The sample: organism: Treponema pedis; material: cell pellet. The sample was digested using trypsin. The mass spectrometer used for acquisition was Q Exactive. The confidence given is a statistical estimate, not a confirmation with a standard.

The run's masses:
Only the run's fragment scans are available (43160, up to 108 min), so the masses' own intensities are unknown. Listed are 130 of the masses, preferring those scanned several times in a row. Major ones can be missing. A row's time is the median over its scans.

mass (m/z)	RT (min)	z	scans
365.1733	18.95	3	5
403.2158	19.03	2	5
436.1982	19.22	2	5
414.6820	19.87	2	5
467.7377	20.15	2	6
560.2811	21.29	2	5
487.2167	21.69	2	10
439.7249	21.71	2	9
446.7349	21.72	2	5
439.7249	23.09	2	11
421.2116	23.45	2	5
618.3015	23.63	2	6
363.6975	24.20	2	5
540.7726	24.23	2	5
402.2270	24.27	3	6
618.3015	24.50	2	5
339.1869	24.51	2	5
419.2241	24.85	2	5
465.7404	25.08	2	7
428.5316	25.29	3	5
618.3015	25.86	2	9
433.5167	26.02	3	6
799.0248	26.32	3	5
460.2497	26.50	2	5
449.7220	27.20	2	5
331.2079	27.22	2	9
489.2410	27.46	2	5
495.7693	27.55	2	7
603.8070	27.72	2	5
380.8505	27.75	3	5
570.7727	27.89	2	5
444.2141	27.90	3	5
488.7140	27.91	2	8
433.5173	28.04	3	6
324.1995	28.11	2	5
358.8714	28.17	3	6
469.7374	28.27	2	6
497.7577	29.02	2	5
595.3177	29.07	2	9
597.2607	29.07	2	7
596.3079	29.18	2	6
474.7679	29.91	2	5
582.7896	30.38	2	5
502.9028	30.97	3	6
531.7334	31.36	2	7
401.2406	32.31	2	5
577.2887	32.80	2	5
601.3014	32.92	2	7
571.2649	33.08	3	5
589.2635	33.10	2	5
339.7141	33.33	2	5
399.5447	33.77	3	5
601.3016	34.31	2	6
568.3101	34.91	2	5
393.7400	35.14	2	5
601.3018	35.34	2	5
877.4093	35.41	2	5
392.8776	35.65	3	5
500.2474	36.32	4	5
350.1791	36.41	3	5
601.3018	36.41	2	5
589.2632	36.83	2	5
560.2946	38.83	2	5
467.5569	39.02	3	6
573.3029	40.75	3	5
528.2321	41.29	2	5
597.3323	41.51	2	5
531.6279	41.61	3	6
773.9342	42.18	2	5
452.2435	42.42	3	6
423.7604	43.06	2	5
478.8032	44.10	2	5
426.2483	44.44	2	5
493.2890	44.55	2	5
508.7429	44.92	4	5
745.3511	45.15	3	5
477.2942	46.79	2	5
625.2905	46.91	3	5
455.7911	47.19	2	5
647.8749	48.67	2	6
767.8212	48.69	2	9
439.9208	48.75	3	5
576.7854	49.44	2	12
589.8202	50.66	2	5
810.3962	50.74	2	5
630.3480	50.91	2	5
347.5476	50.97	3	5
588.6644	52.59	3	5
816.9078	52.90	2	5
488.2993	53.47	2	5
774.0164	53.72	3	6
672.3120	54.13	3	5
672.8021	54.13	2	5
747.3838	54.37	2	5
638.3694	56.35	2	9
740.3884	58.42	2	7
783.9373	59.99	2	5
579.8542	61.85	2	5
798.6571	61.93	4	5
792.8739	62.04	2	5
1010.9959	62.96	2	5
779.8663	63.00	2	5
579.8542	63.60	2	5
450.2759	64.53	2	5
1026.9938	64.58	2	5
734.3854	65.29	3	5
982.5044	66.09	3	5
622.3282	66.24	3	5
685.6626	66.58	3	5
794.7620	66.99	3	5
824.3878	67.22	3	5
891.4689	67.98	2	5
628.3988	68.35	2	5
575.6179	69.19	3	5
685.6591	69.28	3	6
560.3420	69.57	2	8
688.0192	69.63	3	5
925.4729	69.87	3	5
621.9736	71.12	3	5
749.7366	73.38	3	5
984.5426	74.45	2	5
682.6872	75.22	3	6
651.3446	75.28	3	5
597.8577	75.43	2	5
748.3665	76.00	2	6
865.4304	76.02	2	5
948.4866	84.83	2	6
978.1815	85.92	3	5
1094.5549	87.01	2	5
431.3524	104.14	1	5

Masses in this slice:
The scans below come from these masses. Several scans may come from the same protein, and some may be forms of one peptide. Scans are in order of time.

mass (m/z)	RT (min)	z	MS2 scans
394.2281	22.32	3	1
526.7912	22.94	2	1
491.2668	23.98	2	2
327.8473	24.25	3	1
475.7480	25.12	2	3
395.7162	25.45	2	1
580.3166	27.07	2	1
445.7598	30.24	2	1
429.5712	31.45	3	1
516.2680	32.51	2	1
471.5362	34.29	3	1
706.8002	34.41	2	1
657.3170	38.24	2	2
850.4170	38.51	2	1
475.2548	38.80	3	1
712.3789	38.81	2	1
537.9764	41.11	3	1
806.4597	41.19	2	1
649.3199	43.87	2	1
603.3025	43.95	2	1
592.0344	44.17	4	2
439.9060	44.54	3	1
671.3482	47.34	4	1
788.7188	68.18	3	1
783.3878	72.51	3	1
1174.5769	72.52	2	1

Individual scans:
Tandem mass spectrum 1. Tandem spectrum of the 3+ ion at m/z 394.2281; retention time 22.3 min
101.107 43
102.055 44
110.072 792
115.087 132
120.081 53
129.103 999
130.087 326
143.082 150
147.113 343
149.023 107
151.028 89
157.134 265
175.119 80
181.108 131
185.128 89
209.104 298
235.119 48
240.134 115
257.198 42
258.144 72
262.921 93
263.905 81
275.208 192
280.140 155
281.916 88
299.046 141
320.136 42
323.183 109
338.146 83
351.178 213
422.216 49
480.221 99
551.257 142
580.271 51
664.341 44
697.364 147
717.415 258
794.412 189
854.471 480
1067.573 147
Proposed sequence: LAAAHAEIEKK [0.99]
Fragment annotation: immonium K (101.11), immonium E (102.06), immonium H (110.07), int AA-CO (115.09), y1-H2O+ (129.10), y1-NH3+ (130.09), int AA (143.08), y1+ (147.11), a2+ (157.13), int AH-CO (181.11), b2+ (185.13), int AH (209.10), int EK-H2O (240.13), y2-H2O+ (257.20), int EK (258.14), y2+ (275.21), int AAH (280.14), int HAE-H2O (320.14), int HAE (338.15), int AAAH (351.18), b7+ (664.34), y6+ (717.42), y7+ (854.47)

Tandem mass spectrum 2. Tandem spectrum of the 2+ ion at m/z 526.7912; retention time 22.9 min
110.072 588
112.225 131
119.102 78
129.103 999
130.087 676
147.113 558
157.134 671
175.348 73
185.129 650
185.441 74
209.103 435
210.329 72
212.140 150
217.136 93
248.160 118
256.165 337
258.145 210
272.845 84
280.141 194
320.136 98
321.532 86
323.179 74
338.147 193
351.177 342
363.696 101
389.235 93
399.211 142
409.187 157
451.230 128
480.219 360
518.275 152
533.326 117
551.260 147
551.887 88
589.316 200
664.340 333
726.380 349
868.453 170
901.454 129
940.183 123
Against scan 1, the neutral mass is about 128.09 Da lighter. The peaks in common include that scan's b2+, b7+ and y1+. Moved by the same mass: scan 1's y6+ to 589.32 (y5+ here), y7+ to 726.38 (y6+ here).
Proposed sequence: LAAAHAEIEK [0.99]
Fragment annotation: immonium H (110.07), y1-H2O+ (129.10), y1-NH3+ (130.09), y1+ (147.11), a2+ (157.13), b2+ (185.13), int AH (209.10), b3+ (256.17), y2-H2O+ (258.15), int AAH (280.14), int HAE-H2O (320.14), int HAE (338.15), int AAAH (351.18), y6++ (363.70), y3+ (389.24), y7++ (399.21), int HAEI (451.23), y4+ (518.28), y5+ (589.32), b7+ (664.34), y6+ (726.38), y8+ (868.45)

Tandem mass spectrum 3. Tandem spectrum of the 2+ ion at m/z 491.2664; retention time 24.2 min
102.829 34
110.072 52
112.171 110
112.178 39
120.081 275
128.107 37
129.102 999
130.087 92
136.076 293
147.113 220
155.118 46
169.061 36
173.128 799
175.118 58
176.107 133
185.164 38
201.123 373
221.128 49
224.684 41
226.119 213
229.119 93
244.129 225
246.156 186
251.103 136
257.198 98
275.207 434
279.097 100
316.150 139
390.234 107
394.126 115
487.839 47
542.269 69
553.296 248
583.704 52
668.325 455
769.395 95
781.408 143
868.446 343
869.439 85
Proposed sequence: LSIDYDKK [0.99]
Fragment annotation: y1-H2O+ (129.10), y1-NH3+ (130.09), immonium Y (136.08), y1+ (147.11), a2+ (173.13), b2+ (201.12), int ID (229.12), int DK (244.13), int DY-CO (251.10), y2-H2O+ (257.20), y2+ (275.21), int DY (279.10), int SID (316.15), y3+ (390.23), int DYD (394.13), y4+ (553.30), y5+ (668.33), y6+ (781.41), y7+ (868.45)

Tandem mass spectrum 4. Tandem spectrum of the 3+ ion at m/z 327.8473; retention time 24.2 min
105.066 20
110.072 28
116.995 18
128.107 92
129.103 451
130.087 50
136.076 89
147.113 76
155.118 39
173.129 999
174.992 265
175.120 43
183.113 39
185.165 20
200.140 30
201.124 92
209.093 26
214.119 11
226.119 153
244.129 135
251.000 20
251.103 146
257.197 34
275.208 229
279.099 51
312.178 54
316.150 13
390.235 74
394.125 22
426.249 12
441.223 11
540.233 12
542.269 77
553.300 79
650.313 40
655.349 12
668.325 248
The same neutral mass as scan 3, in a different charge state and at about the same time. Shared peaks include scan 3's b2+, y1+, y2+, y3+, y4+ and y5+.
Proposed sequence: LSIDYDKK [0.99]
Fragment annotation: y1-H2O+ (129.10), y1-NH3+ (130.09), immonium Y (136.08), y1+ (147.11), a2+ (173.13), b2-H2O+ (183.11), b2+ (201.12), int DK (244.13), int DY-CO (251.10), y2-H2O+ (257.20), y2+ (275.21), int DY (279.10), int SID (316.15), y3+ (390.24), int DYD (394.13), y4+ (553.30), y5-H2O+ (650.31), y5+ (668.33)

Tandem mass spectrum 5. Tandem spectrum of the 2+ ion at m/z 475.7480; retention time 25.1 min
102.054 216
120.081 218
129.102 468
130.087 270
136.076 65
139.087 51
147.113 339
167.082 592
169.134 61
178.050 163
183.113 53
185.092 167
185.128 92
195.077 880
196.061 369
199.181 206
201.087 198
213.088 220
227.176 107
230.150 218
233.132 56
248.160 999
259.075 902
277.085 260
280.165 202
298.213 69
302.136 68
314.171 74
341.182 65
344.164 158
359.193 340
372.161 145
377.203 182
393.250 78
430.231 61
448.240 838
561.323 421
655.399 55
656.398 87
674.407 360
Proposed sequence: EM(ox)IIAETK [0.99]
Fragment annotation: a1+ (102.05), y1-H2O+ (129.10), y1-NH3+ (130.09), y1+ (147.11), int IA (185.13), int II-CO (199.18), int AE (201.09), b2-CH4SO+ (213.09), int II (227.18), y2-H2O+ (230.15), y2+ (248.16), b2-H2O+ (259.08), b2+ (277.09), int IIA (298.21), int AET (302.14), int IAE (314.17), y3-H2O+ (359.19), b3-H2O+ (372.16), y3+ (377.20), y4-H2O+ (430.23), y4+ (448.24), y5+ (561.32), y6-H2O+ (656.40), y6+ (674.41)

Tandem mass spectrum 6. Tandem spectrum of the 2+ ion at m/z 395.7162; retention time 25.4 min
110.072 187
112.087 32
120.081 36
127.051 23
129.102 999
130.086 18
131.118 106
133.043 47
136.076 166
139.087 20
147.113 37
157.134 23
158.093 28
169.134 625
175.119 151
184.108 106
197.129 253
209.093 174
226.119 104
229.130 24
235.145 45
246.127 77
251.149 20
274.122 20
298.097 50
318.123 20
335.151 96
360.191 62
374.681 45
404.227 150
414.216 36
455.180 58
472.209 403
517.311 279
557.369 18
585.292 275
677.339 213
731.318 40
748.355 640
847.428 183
Proposed sequence: IC(cam)LSAAR [0.95]
Fragment annotation: immonium R-NH3 (112.09), immonium C(cam) (133.04), y1-NH3+ (158.09), y1+ (175.12), y2-NH3+ (229.13), a2+ (246.13), b2+ (274.12), y4+ (404.23), y5+ (517.31), y6+ (677.34)
Probable co-eluting peptide: DKPVYLHC(cam)R (3+, m/z 396.54): y2+ (335.15), y3+ (472.21), y4+ (585.29), y5+ (748.36), y6+ (847.43)

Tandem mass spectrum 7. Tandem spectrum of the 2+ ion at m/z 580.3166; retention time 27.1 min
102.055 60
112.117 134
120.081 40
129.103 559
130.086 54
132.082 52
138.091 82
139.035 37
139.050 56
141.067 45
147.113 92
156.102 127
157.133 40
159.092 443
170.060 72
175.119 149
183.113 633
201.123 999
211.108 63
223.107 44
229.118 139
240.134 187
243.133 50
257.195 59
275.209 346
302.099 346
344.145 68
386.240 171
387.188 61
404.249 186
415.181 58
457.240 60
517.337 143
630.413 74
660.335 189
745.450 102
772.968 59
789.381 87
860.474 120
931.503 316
Proposed sequence: EVADDIIEKK [0.99]
Fragment annotation: a1+ (102.06), y1-H2O+ (129.10), y1-NH3+ (130.09), y1+ (147.11), a2+ (201.12), b2-H2O+ (211.11), b2+ (229.12), int IE (243.13), y2-H2O+ (257.20), y2+ (275.21), int ADD (302.10), int DDI (344.15), y3-H2O+ (386.24), a4+ (387.19), y3+ (404.25), b4+ (415.18), y4+ (517.34), y5+ (630.41), y6+ (745.45), y7+ (860.47), y8+ (931.50)

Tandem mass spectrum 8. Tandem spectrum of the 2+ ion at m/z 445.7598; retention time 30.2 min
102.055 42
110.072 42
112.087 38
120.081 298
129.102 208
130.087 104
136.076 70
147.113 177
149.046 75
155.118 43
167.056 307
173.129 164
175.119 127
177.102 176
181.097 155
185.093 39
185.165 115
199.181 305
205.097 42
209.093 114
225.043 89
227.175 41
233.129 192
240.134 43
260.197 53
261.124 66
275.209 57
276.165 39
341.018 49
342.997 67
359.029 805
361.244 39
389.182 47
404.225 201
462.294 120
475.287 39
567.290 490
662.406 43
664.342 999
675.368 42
Proposed sequence: LLPYQTR [0.98]
Fragment annotation: immonium R-NH3 (112.09), immonium Y (136.08), y1+ (175.12), a2+ (199.18), b2+ (227.18), y2+ (276.17), int PYQ (389.18), y3+ (404.23), y4+ (567.29), y5+ (664.34)

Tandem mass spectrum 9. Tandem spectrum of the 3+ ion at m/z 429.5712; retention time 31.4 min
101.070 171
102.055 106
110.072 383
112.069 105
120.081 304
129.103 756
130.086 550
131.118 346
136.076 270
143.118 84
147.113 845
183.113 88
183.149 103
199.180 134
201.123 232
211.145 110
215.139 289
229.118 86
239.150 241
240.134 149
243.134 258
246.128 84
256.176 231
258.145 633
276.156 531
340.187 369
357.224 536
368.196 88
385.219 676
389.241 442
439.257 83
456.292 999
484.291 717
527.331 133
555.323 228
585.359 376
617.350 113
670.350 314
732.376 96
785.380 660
Proposed sequence: VREVADDIIEK [0.99]
Fragment annotation: immonium E (102.06), b2-NH3++ (120.08), y1-H2O+ (129.10), y1-NH3+ (130.09), y1+ (147.11), int EV-CO (201.12), int IE-CO (215.14), int EV (229.12), b2-NH3+ (239.15), int IE (243.13), b2+ (256.18), y2-H2O+ (258.15), y2+ (276.16), a3+ (357.22), b3-NH3+ (368.20), b3+ (385.22), y3+ (389.24), a4+ (456.29), b4+ (484.29), a5+ (527.33), b5+ (555.32), y5+ (617.35), b6+ (670.35), y6+ (732.38), b7+ (785.38)

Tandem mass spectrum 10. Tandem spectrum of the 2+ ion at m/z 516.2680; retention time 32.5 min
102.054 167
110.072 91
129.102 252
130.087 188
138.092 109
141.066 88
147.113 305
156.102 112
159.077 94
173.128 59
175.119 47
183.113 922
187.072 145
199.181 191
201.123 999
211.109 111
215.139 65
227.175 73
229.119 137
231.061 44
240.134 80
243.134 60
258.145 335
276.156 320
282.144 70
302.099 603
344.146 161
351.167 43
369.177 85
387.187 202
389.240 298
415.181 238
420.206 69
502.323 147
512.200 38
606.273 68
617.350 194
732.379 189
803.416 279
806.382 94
Compared with scan 7, this peptide measures about 128.10 Da lighter. Recurring here: scan 7's b2+, b4+ and y1+. Shifted by that mass: that scan's y3+ to 276.16 (y2+ here), y4+ to 389.24 (y3+ here), y5+ to 502.32 (y4+ here), y6+ to 617.35 (y5+ here), y7+ to 732.38 (y6+ here).
Proposed sequence: EVADDIIEK [0.99]
Fragment annotation: a1+ (102.05), y1-H2O+ (129.10), y1-NH3+ (130.09), y1+ (147.11), int AD-CO (159.08), int AD (187.07), int II-CO (199.18), a2+ (201.12), b2-H2O+ (211.11), int IE-CO (215.14), int II (227.18), b2+ (229.12), int DD (231.06), int IE (243.13), y2-H2O+ (258.15), y2+ (276.16), b3-H2O+ (282.14), int ADD (302.10), int DDI (344.15), a4+ (387.19), y3+ (389.24), b4+ (415.18), y4+ (502.32), b5-H2O+ (512.20), y5+ (617.35), y6+ (732.38), y7+ (803.42)

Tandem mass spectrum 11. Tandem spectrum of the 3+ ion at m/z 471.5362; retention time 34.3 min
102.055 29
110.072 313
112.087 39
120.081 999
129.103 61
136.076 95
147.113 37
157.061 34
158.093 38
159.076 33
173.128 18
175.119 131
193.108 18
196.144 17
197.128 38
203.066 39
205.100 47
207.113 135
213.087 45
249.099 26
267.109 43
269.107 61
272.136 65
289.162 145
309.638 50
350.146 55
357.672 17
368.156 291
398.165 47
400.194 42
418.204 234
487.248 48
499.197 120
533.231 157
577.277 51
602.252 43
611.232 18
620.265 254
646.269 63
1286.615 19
Proposed sequence: TEHMFFSDENR [0.99]
Fragment annotation: immonium E (102.06), immonium H (110.07), immonium R-NH3 (112.09), immonium F (120.08), y1-NH3+ (158.09), y1+ (175.12), int SD (203.07), b2-H2O+ (213.09), int EH-H2O (249.10), int EH (267.11), int HM (269.11), y2-NH3+ (272.14), y2+ (289.16), b3-H2O+ (350.15), b3+ (368.16), y3-H2O+ (400.19), y3+ (418.20), b4+ (499.20), y4+ (533.23), y5-H2O+ (602.25), b10-NH3++ (611.23), y5+ (620.27), b5+ (646.27)

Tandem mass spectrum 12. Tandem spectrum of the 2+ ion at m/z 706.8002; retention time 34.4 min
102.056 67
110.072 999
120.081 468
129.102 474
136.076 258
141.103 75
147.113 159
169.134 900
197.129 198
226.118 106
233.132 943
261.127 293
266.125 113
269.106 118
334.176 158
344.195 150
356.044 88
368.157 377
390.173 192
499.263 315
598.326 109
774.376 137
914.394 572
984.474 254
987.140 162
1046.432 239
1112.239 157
Proposed sequence: TEHMFFSDENR [0.60]
Fragment annotation: immonium E (102.06), immonium H (110.07), immonium F (120.08), b3+ (368.16), y7+ (914.39)

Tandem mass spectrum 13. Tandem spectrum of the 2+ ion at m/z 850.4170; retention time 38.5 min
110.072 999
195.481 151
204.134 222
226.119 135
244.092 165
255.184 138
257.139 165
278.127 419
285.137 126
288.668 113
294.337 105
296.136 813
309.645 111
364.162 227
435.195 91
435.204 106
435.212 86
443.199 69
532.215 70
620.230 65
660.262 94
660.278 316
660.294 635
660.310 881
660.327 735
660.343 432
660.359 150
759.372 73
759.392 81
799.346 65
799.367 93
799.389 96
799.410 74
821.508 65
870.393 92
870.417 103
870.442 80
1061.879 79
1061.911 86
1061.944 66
Proposed sequence: ASHFADGIAAVPGAAC(cam)GK [0.99]
Fragment annotation: immonium H (110.07), y2+ (204.13), int PGA (226.12), int ADG (244.09), b3-H2O+ (278.13), b3+ (296.14), y3+ (364.16), y4+ (435.20), b4+ (443.20), y7+ (660.31), y8+ (759.37), b8+ (799.37), b9+ (870.42)

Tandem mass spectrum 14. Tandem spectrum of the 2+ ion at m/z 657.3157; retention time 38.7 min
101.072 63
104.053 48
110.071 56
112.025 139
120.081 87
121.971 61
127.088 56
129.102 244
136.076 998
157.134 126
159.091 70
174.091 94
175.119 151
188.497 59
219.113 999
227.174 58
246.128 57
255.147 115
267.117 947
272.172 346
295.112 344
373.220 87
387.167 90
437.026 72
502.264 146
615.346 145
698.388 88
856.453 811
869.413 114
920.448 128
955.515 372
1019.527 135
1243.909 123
Proposed sequence: YMVGTM(ox)IETPR [0.99]
Fragment annotation: immonium M (104.05), immonium Y (136.08), y1+ (175.12), y2-NH3+ (255.15), a2+ (267.12), y2+ (272.17), b2+ (295.11), y3+ (373.22), y4+ (502.26), y5+ (615.35), y6-CH4SO+ (698.39), y8-CH4SO+ (856.45), y8+ (920.45), y9+ (1019.53)

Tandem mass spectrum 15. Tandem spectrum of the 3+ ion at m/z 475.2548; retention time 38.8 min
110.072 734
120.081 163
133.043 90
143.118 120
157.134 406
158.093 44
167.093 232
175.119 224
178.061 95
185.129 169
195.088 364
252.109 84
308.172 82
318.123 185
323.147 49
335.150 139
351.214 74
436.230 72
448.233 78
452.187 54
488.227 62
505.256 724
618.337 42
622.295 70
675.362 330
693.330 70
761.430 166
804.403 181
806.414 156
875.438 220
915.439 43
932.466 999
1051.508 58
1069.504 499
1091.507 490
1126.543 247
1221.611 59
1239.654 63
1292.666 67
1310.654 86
Proposed sequence: IAIGHGAEGIGLC(cam)R [0.99]
Fragment annotation: immonium H (110.07), immonium C(cam) (133.04), a2+ (157.13), y1-NH3+ (158.09), int GH-CO (167.09), y1+ (175.12), b2+ (185.13), int GH (195.09), int GHG (252.11), int IGH (308.17), y2-NH3+ (318.12), int GHGA (323.15), y2+ (335.15), y3+ (448.23), y4-NH3+ (488.23), y4+ (505.26), y5+ (618.34), y6+ (675.36), y7+ (804.40), b9+ (806.41), y8+ (875.44), y9-NH3+ (915.44), y9+ (932.47), y10-H2O+ (1051.51), y11+ (1126.54), y12-H2O+ (1221.61), y13-H2O+ (1292.67), y13+ (1310.65)

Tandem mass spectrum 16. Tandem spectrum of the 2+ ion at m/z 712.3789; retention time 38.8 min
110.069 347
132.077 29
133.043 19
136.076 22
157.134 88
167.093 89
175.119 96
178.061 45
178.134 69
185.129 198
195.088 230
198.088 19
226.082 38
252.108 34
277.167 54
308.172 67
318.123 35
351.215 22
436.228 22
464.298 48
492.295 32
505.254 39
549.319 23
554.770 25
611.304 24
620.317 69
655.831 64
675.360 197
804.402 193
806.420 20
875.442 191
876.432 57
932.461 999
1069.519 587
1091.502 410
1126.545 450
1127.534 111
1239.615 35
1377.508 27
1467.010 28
The same neutral mass as scan 15, at another charge and at about the same time. Recurring here: scan 15's b9+, y1+, y4+, y6+, y7+, y8+, y9+ and y11+.
Proposed sequence: IAIGHGAEGIGLC(cam)R [0.99]
Fragment annotation: immonium H (110.07), immonium C(cam) (133.04), a2+ (157.13), int GH-CO (167.09), y1+ (175.12), b2+ (185.13), int GH (195.09), int GHG (252.11), int IGH (308.17), y2-NH3+ (318.12), a5+ (464.30), b5+ (492.30), y4+ (505.25), b6+ (549.32), y11-H2O++ (554.77), y12-H2O++ (611.30), y12++ (620.32), y13++ (655.83), y6+ (675.36), y7+ (804.40), b9+ (806.42), y8+ (875.44), y9+ (932.46), y10+ (1069.52), y11+ (1126.55), y12+ (1239.62)

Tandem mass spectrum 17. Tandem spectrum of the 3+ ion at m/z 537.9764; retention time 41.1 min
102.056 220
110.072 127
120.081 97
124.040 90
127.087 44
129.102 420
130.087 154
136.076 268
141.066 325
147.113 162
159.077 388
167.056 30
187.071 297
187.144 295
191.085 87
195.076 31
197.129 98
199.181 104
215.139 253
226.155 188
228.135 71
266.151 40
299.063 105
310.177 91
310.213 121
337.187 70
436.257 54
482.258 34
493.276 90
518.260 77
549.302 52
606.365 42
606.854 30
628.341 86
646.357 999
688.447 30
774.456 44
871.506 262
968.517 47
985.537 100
Proposed sequence: GELTLINPKPPAAYK [0.99]
Fragment annotation: immonium E (102.06), y1-H2O+ (129.10), y1-NH3+ (130.09), immonium Y (136.08), y1+ (147.11), a2+ (159.08), b2+ (187.07), int LT-CO (187.14), int LT-H2O (197.13), int LT (215.14), int PK (226.16), int IN (228.14), int PPA (266.15), y2+ (310.18), int PPAA (337.19), y8++ (436.26), y9++ (493.28), y5+ (549.30), y11++ (606.37), y6+ (646.36), y7+ (774.46), y8+ (871.51), y9-NH3+ (968.52)

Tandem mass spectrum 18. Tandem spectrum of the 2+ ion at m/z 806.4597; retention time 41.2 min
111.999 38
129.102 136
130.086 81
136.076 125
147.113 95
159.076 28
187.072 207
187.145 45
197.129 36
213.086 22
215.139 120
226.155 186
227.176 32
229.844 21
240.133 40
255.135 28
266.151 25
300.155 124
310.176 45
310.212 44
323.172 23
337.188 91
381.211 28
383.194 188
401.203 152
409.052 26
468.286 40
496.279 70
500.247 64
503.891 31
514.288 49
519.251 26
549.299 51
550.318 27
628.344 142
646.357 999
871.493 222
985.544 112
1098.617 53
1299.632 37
Same neutral mass as scan 17, in a different charge state and at about the same time. Recurring here: that scan's b2+, y1+, y2+, y5+, y6+ and y8+.
Proposed sequence: GELTLINPKPPAAYK [0.99]
Fragment annotation: y1-H2O+ (129.10), y1-NH3+ (130.09), immonium Y (136.08), y1+ (147.11), a2+ (159.08), b2+ (187.07), int LT-CO (187.15), int LT-H2O (197.13), int LT (215.14), int PK (226.16), int LI (227.18), int PAA (240.13), int PPA (266.15), b3+ (300.16), y2+ (310.18), int PPAA (337.19), y3+ (381.21), b4-H2O+ (383.19), b4+ (401.20), b5-H2O+ (496.28), int PPAAY (500.25), b5+ (514.29), y5+ (549.30), y6+ (646.36), y8+ (871.49), y9+ (985.54), y10+ (1098.62)

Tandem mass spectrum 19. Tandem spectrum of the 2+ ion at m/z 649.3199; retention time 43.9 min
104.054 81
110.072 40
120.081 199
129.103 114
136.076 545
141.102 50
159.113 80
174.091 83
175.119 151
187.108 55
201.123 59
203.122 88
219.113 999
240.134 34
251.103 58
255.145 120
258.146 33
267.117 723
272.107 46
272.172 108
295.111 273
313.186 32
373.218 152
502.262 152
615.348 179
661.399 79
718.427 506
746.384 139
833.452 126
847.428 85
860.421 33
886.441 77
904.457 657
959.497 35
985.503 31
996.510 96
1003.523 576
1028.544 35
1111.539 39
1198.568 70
Compared with scan 14, this peptide measures about 15.99 Da lighter. Recurring here: that scan's b2+, y1+, y2+, y3+, y4+ and y5+. Shifted by that mass: that scan's y8+ to 904.46, y9+ to 1003.52.
Proposed sequence: YMVGTMIETPR [0.99]
Fragment annotation: immonium M (104.05), immonium Y (136.08), y1+ (175.12), int VGT-H2O (240.13), y2-NH3+ (255.15), int VGT (258.15), a2+ (267.12), y2+ (272.17), b2+ (295.11), y3+ (373.22), y4+ (502.26), y5+ (615.35), y6+ (746.38), y7+ (847.43), y8-H2O+ (886.44), y8+ (904.46), y9-H2O+ (985.50), y9+ (1003.52)

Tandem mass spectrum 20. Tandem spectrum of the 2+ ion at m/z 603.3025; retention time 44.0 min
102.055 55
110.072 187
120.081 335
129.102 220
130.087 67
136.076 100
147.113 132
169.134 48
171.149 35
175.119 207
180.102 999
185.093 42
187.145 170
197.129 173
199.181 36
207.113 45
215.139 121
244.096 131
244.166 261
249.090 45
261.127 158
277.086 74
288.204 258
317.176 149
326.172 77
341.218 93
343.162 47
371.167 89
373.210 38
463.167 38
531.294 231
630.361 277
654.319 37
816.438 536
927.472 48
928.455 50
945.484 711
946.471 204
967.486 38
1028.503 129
Proposed sequence: IM(ox)EWVNEIR [0.99]
Fragment annotation: immonium E (102.06), y1+ (175.12), b2-CH4SO+ (197.13), b2+ (261.13), y2+ (288.20), b3-CH4SO+ (326.17), int VNE (343.16), int M(ox)EW (463.17), y4+ (531.29), y5+ (630.36), y6+ (816.44), y7-H2O+ (927.47), y7-NH3+ (928.46), y7+ (945.48), b8-CH4SO+ (967.49)

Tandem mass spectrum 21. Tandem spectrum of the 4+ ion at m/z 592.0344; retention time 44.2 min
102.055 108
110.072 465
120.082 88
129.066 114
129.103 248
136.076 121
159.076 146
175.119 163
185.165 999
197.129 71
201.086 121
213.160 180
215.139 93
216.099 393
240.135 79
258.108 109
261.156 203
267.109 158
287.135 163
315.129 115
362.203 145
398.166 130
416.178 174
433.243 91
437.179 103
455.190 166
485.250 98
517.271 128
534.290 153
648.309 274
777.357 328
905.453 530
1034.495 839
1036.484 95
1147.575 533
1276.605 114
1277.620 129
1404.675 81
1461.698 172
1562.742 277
Proposed sequence: HETSPEDVGGMHAAEGILTATGGK [0.90]
Fragment annotation: immonium E (102.06), immonium H (110.07), y1-H2O+ (129.10), y3+ (261.16), b2+ (267.11), y4+ (362.20), y5+ (433.24), b4-H2O+ (437.18), b4+ (455.19), y6+ (534.29)

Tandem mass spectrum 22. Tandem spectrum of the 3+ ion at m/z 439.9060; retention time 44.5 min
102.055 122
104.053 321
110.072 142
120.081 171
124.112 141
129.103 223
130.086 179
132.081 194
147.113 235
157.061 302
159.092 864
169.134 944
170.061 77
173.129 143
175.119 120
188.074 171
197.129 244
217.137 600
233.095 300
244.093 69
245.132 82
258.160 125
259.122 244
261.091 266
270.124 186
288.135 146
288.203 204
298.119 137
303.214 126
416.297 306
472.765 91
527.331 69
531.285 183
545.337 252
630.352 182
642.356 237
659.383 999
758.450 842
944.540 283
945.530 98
Proposed sequence: IMEWVNEIRK [0.99]
Fragment annotation: immonium E (102.06), immonium M (104.05), y1-H2O+ (129.10), y1-NH3+ (130.09), y1+ (147.11), immonium W (159.09), a2+ (217.14), int ME-CO (233.10), int NE (244.09), b2+ (245.13), int ME (261.09), y2+ (303.21), y3+ (416.30), y7++ (472.77), y4-H2O+ (527.33), y4+ (545.34), y5-NH3+ (642.36), y5+ (659.38), y6+ (758.45), y7+ (944.54)

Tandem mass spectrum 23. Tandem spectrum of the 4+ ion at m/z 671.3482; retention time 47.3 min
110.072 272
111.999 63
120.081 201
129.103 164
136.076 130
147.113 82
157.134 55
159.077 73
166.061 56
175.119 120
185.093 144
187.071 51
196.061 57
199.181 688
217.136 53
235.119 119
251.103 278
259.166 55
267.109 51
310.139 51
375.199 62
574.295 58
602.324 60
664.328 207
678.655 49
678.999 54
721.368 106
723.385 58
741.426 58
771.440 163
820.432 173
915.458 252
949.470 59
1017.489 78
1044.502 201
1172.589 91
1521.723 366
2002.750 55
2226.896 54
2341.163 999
Proposed sequence: LIDPPLHEFVPHDKEGQQNLAER [0.90]
Fragment annotation: immonium H (110.07), immonium F (120.08), int EG-CO (159.08), y1+ (175.12), int EG (187.07), a2+ (199.18), int PH (235.12), int HE (267.11), int DPP (310.14), y3+ (375.20), int PPLHE (574.30), y5+ (602.32), y17+++ (678.66), int PPLHEF (721.37), y8+ (915.46), y17++ (1017.49), y9+ (1044.50), y10+ (1172.59), y13+ (1521.72), y20+ (2341.16)

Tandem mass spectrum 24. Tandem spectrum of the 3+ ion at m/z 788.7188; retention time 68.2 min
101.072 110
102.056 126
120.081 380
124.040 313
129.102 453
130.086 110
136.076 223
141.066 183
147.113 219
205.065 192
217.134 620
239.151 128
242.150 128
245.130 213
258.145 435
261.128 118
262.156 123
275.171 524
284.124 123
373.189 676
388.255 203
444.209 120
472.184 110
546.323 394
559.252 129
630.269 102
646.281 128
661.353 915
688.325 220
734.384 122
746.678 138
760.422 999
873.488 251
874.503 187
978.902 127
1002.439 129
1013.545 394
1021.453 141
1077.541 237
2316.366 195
Proposed sequence: ADPFQSLDQEGVGM(ox)LVDSAIQK [0.99]
Fragment annotation: immonium Q (101.07), immonium E (102.06), immonium F (120.08), y1-H2O+ (129.10), y1-NH3+ (130.09), y1+ (147.11), int GM(ox) (205.07), int PF-CO (217.13), int IQ (242.15), int PF (245.13), y2-NH3+ (258.15), int M(ox)L (261.13), y2+ (275.17), b3+ (284.12), int PFQ (373.19), y3+ (388.26), int QSLD (444.21), y5+ (546.32), b5+ (559.25), b6+ (646.28), y6+ (661.35), int PFQSLD (688.33), y7+ (760.42), y8+ (873.49), b9+ (1002.44)

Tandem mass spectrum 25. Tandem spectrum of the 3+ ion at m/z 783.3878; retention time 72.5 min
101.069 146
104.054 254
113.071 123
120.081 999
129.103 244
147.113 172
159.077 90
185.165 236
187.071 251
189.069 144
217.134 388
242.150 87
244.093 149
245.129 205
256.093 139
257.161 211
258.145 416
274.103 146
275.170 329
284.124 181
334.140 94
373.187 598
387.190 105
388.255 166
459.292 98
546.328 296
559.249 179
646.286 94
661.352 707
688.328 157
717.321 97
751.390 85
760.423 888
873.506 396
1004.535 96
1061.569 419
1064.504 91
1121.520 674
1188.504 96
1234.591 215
Compared with scan 24, the neutral mass is about 15.99 Da lighter. The peaks in common include that scan's b6+, y1+, y2+, y3+, y5+, y6+, y7+ and y8+.
Proposed sequence: ADPFQSLDQEGVGMLVDSAIQK [0.99]
Fragment annotation: immonium Q (101.07), immonium M (104.05), immonium F (120.08), y1-H2O+ (129.10), y1+ (147.11), a2+ (159.08), b2+ (187.07), int GM (189.07), int PF-CO (217.13), int IQ (242.15), int DQ (244.09), int PF (245.13), int DSA-H2O (256.09), y2-H2O+ (257.16), y2-NH3+ (258.15), int DSA (274.10), y2+ (275.17), b3+ (284.12), int PFQ (373.19), int DSAI (387.19), y3+ (388.26), y4+ (459.29), y5+ (546.33), b5+ (559.25), b6+ (646.29), y6+ (661.35), int PFQSLD (688.33), y7+ (760.42), y8+ (873.51), y9+ (1004.54), y10+ (1061.57), b11+ (1188.50)
Probable co-eluting peptide: DAFLGSFLYEYSR (2+, m/z 784.38): b3+ (334.14), y5+ (717.32), y8+ (1064.50), y9+ (1121.52)

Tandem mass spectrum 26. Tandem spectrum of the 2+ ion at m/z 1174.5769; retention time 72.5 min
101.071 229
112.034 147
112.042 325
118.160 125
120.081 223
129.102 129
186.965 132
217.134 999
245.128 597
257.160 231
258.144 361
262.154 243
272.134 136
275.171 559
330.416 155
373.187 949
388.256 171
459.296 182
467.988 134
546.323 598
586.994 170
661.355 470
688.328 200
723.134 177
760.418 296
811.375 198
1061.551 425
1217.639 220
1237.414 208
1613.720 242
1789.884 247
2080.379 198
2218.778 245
The same neutral mass as scan 25, at another charge and at about the same time. Shared peaks include that scan's y2+, y3+, y4+, y5+, y6+, y7+ and y10+.
Proposed sequence: ADPFQSLDQEGVGMLVDSAIQK [0.90]
Fragment annotation: immonium Q (101.07), immonium F (120.08), y1-H2O+ (129.10), y2-H2O+ (257.16), y2-NH3+ (258.14), y2+ (275.17), int PFQ (373.19), y3+ (388.26), y4+ (459.30), y5+ (546.32), y6+ (661.36), int PFQSLD (688.33), y7+ (760.42), y10+ (1061.55), y12+ (1217.64), y17+ (1789.88)

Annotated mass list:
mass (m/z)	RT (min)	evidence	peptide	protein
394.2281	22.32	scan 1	LAAAHAEIEKK	ppdK
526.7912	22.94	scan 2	LAAAHAEIEK	ppdK
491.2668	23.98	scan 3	LSIDYDKK	ppdK
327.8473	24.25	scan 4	LSIDYDKK	ppdK
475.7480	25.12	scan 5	EM(ox)IIAETK	ppdK
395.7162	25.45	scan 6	IC(cam)LSAAR	ppdK
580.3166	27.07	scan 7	EVADDIIEKK	ppdK
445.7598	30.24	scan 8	LLPYQTR	ppdK
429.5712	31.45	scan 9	VREVADDIIEK	ppdK
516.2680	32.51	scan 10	EVADDIIEK	ppdK
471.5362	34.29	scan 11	TEHMFFSDENR	ppdK
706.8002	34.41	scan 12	TEHMFFSDENR (uncertain)	ppdK, if the peptide is right
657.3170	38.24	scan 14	YMVGTM(ox)IETPR	ppdK
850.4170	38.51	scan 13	ASHFADGIAAVPGAAC(cam)GK	ppdK
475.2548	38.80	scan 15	IAIGHGAEGIGLC(cam)R	ppdK
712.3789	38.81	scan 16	IAIGHGAEGIGLC(cam)R	ppdK
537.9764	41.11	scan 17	GELTLINPKPPAAYK	ppdK
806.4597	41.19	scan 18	GELTLINPKPPAAYK	ppdK
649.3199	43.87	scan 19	YMVGTMIETPR	ppdK
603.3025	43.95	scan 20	IM(ox)EWVNEIR	ppdK
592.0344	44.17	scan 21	HETSPEDVGGMHAAEGILTATGGK	ppdK
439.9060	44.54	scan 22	IMEWVNEIRK	ppdK
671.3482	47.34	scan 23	LIDPPLHEFVPHDKEGQQNLAER	ppdK
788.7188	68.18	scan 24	ADPFQSLDQEGVGM(ox)LVDSAIQK	ppdK
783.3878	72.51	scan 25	ADPFQSLDQEGVGMLVDSAIQK	ppdK
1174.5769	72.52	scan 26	ADPFQSLDQEGVGMLVDSAIQK	ppdK

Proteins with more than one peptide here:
- Scans 1, 2, 3, 4, 5, 6, 7, 8, 9, 10, 11, 13, 14, 15, 16, 17, 18, 19, 20, 21, 22, 23, 24, 25 and 26: 19 peptides of Pyruvate, phosphate dikinase (ppdK, S6A7V9, Treponema pedis). These scans cover residues 406-430, 446-469, 491-498, 525-539, 541-550, 565-589, 595-602, 612-618, 636-658, 738-749, 757-767, 819-840 and 886-896 of its 939 residues. Scan 12 may belong here too.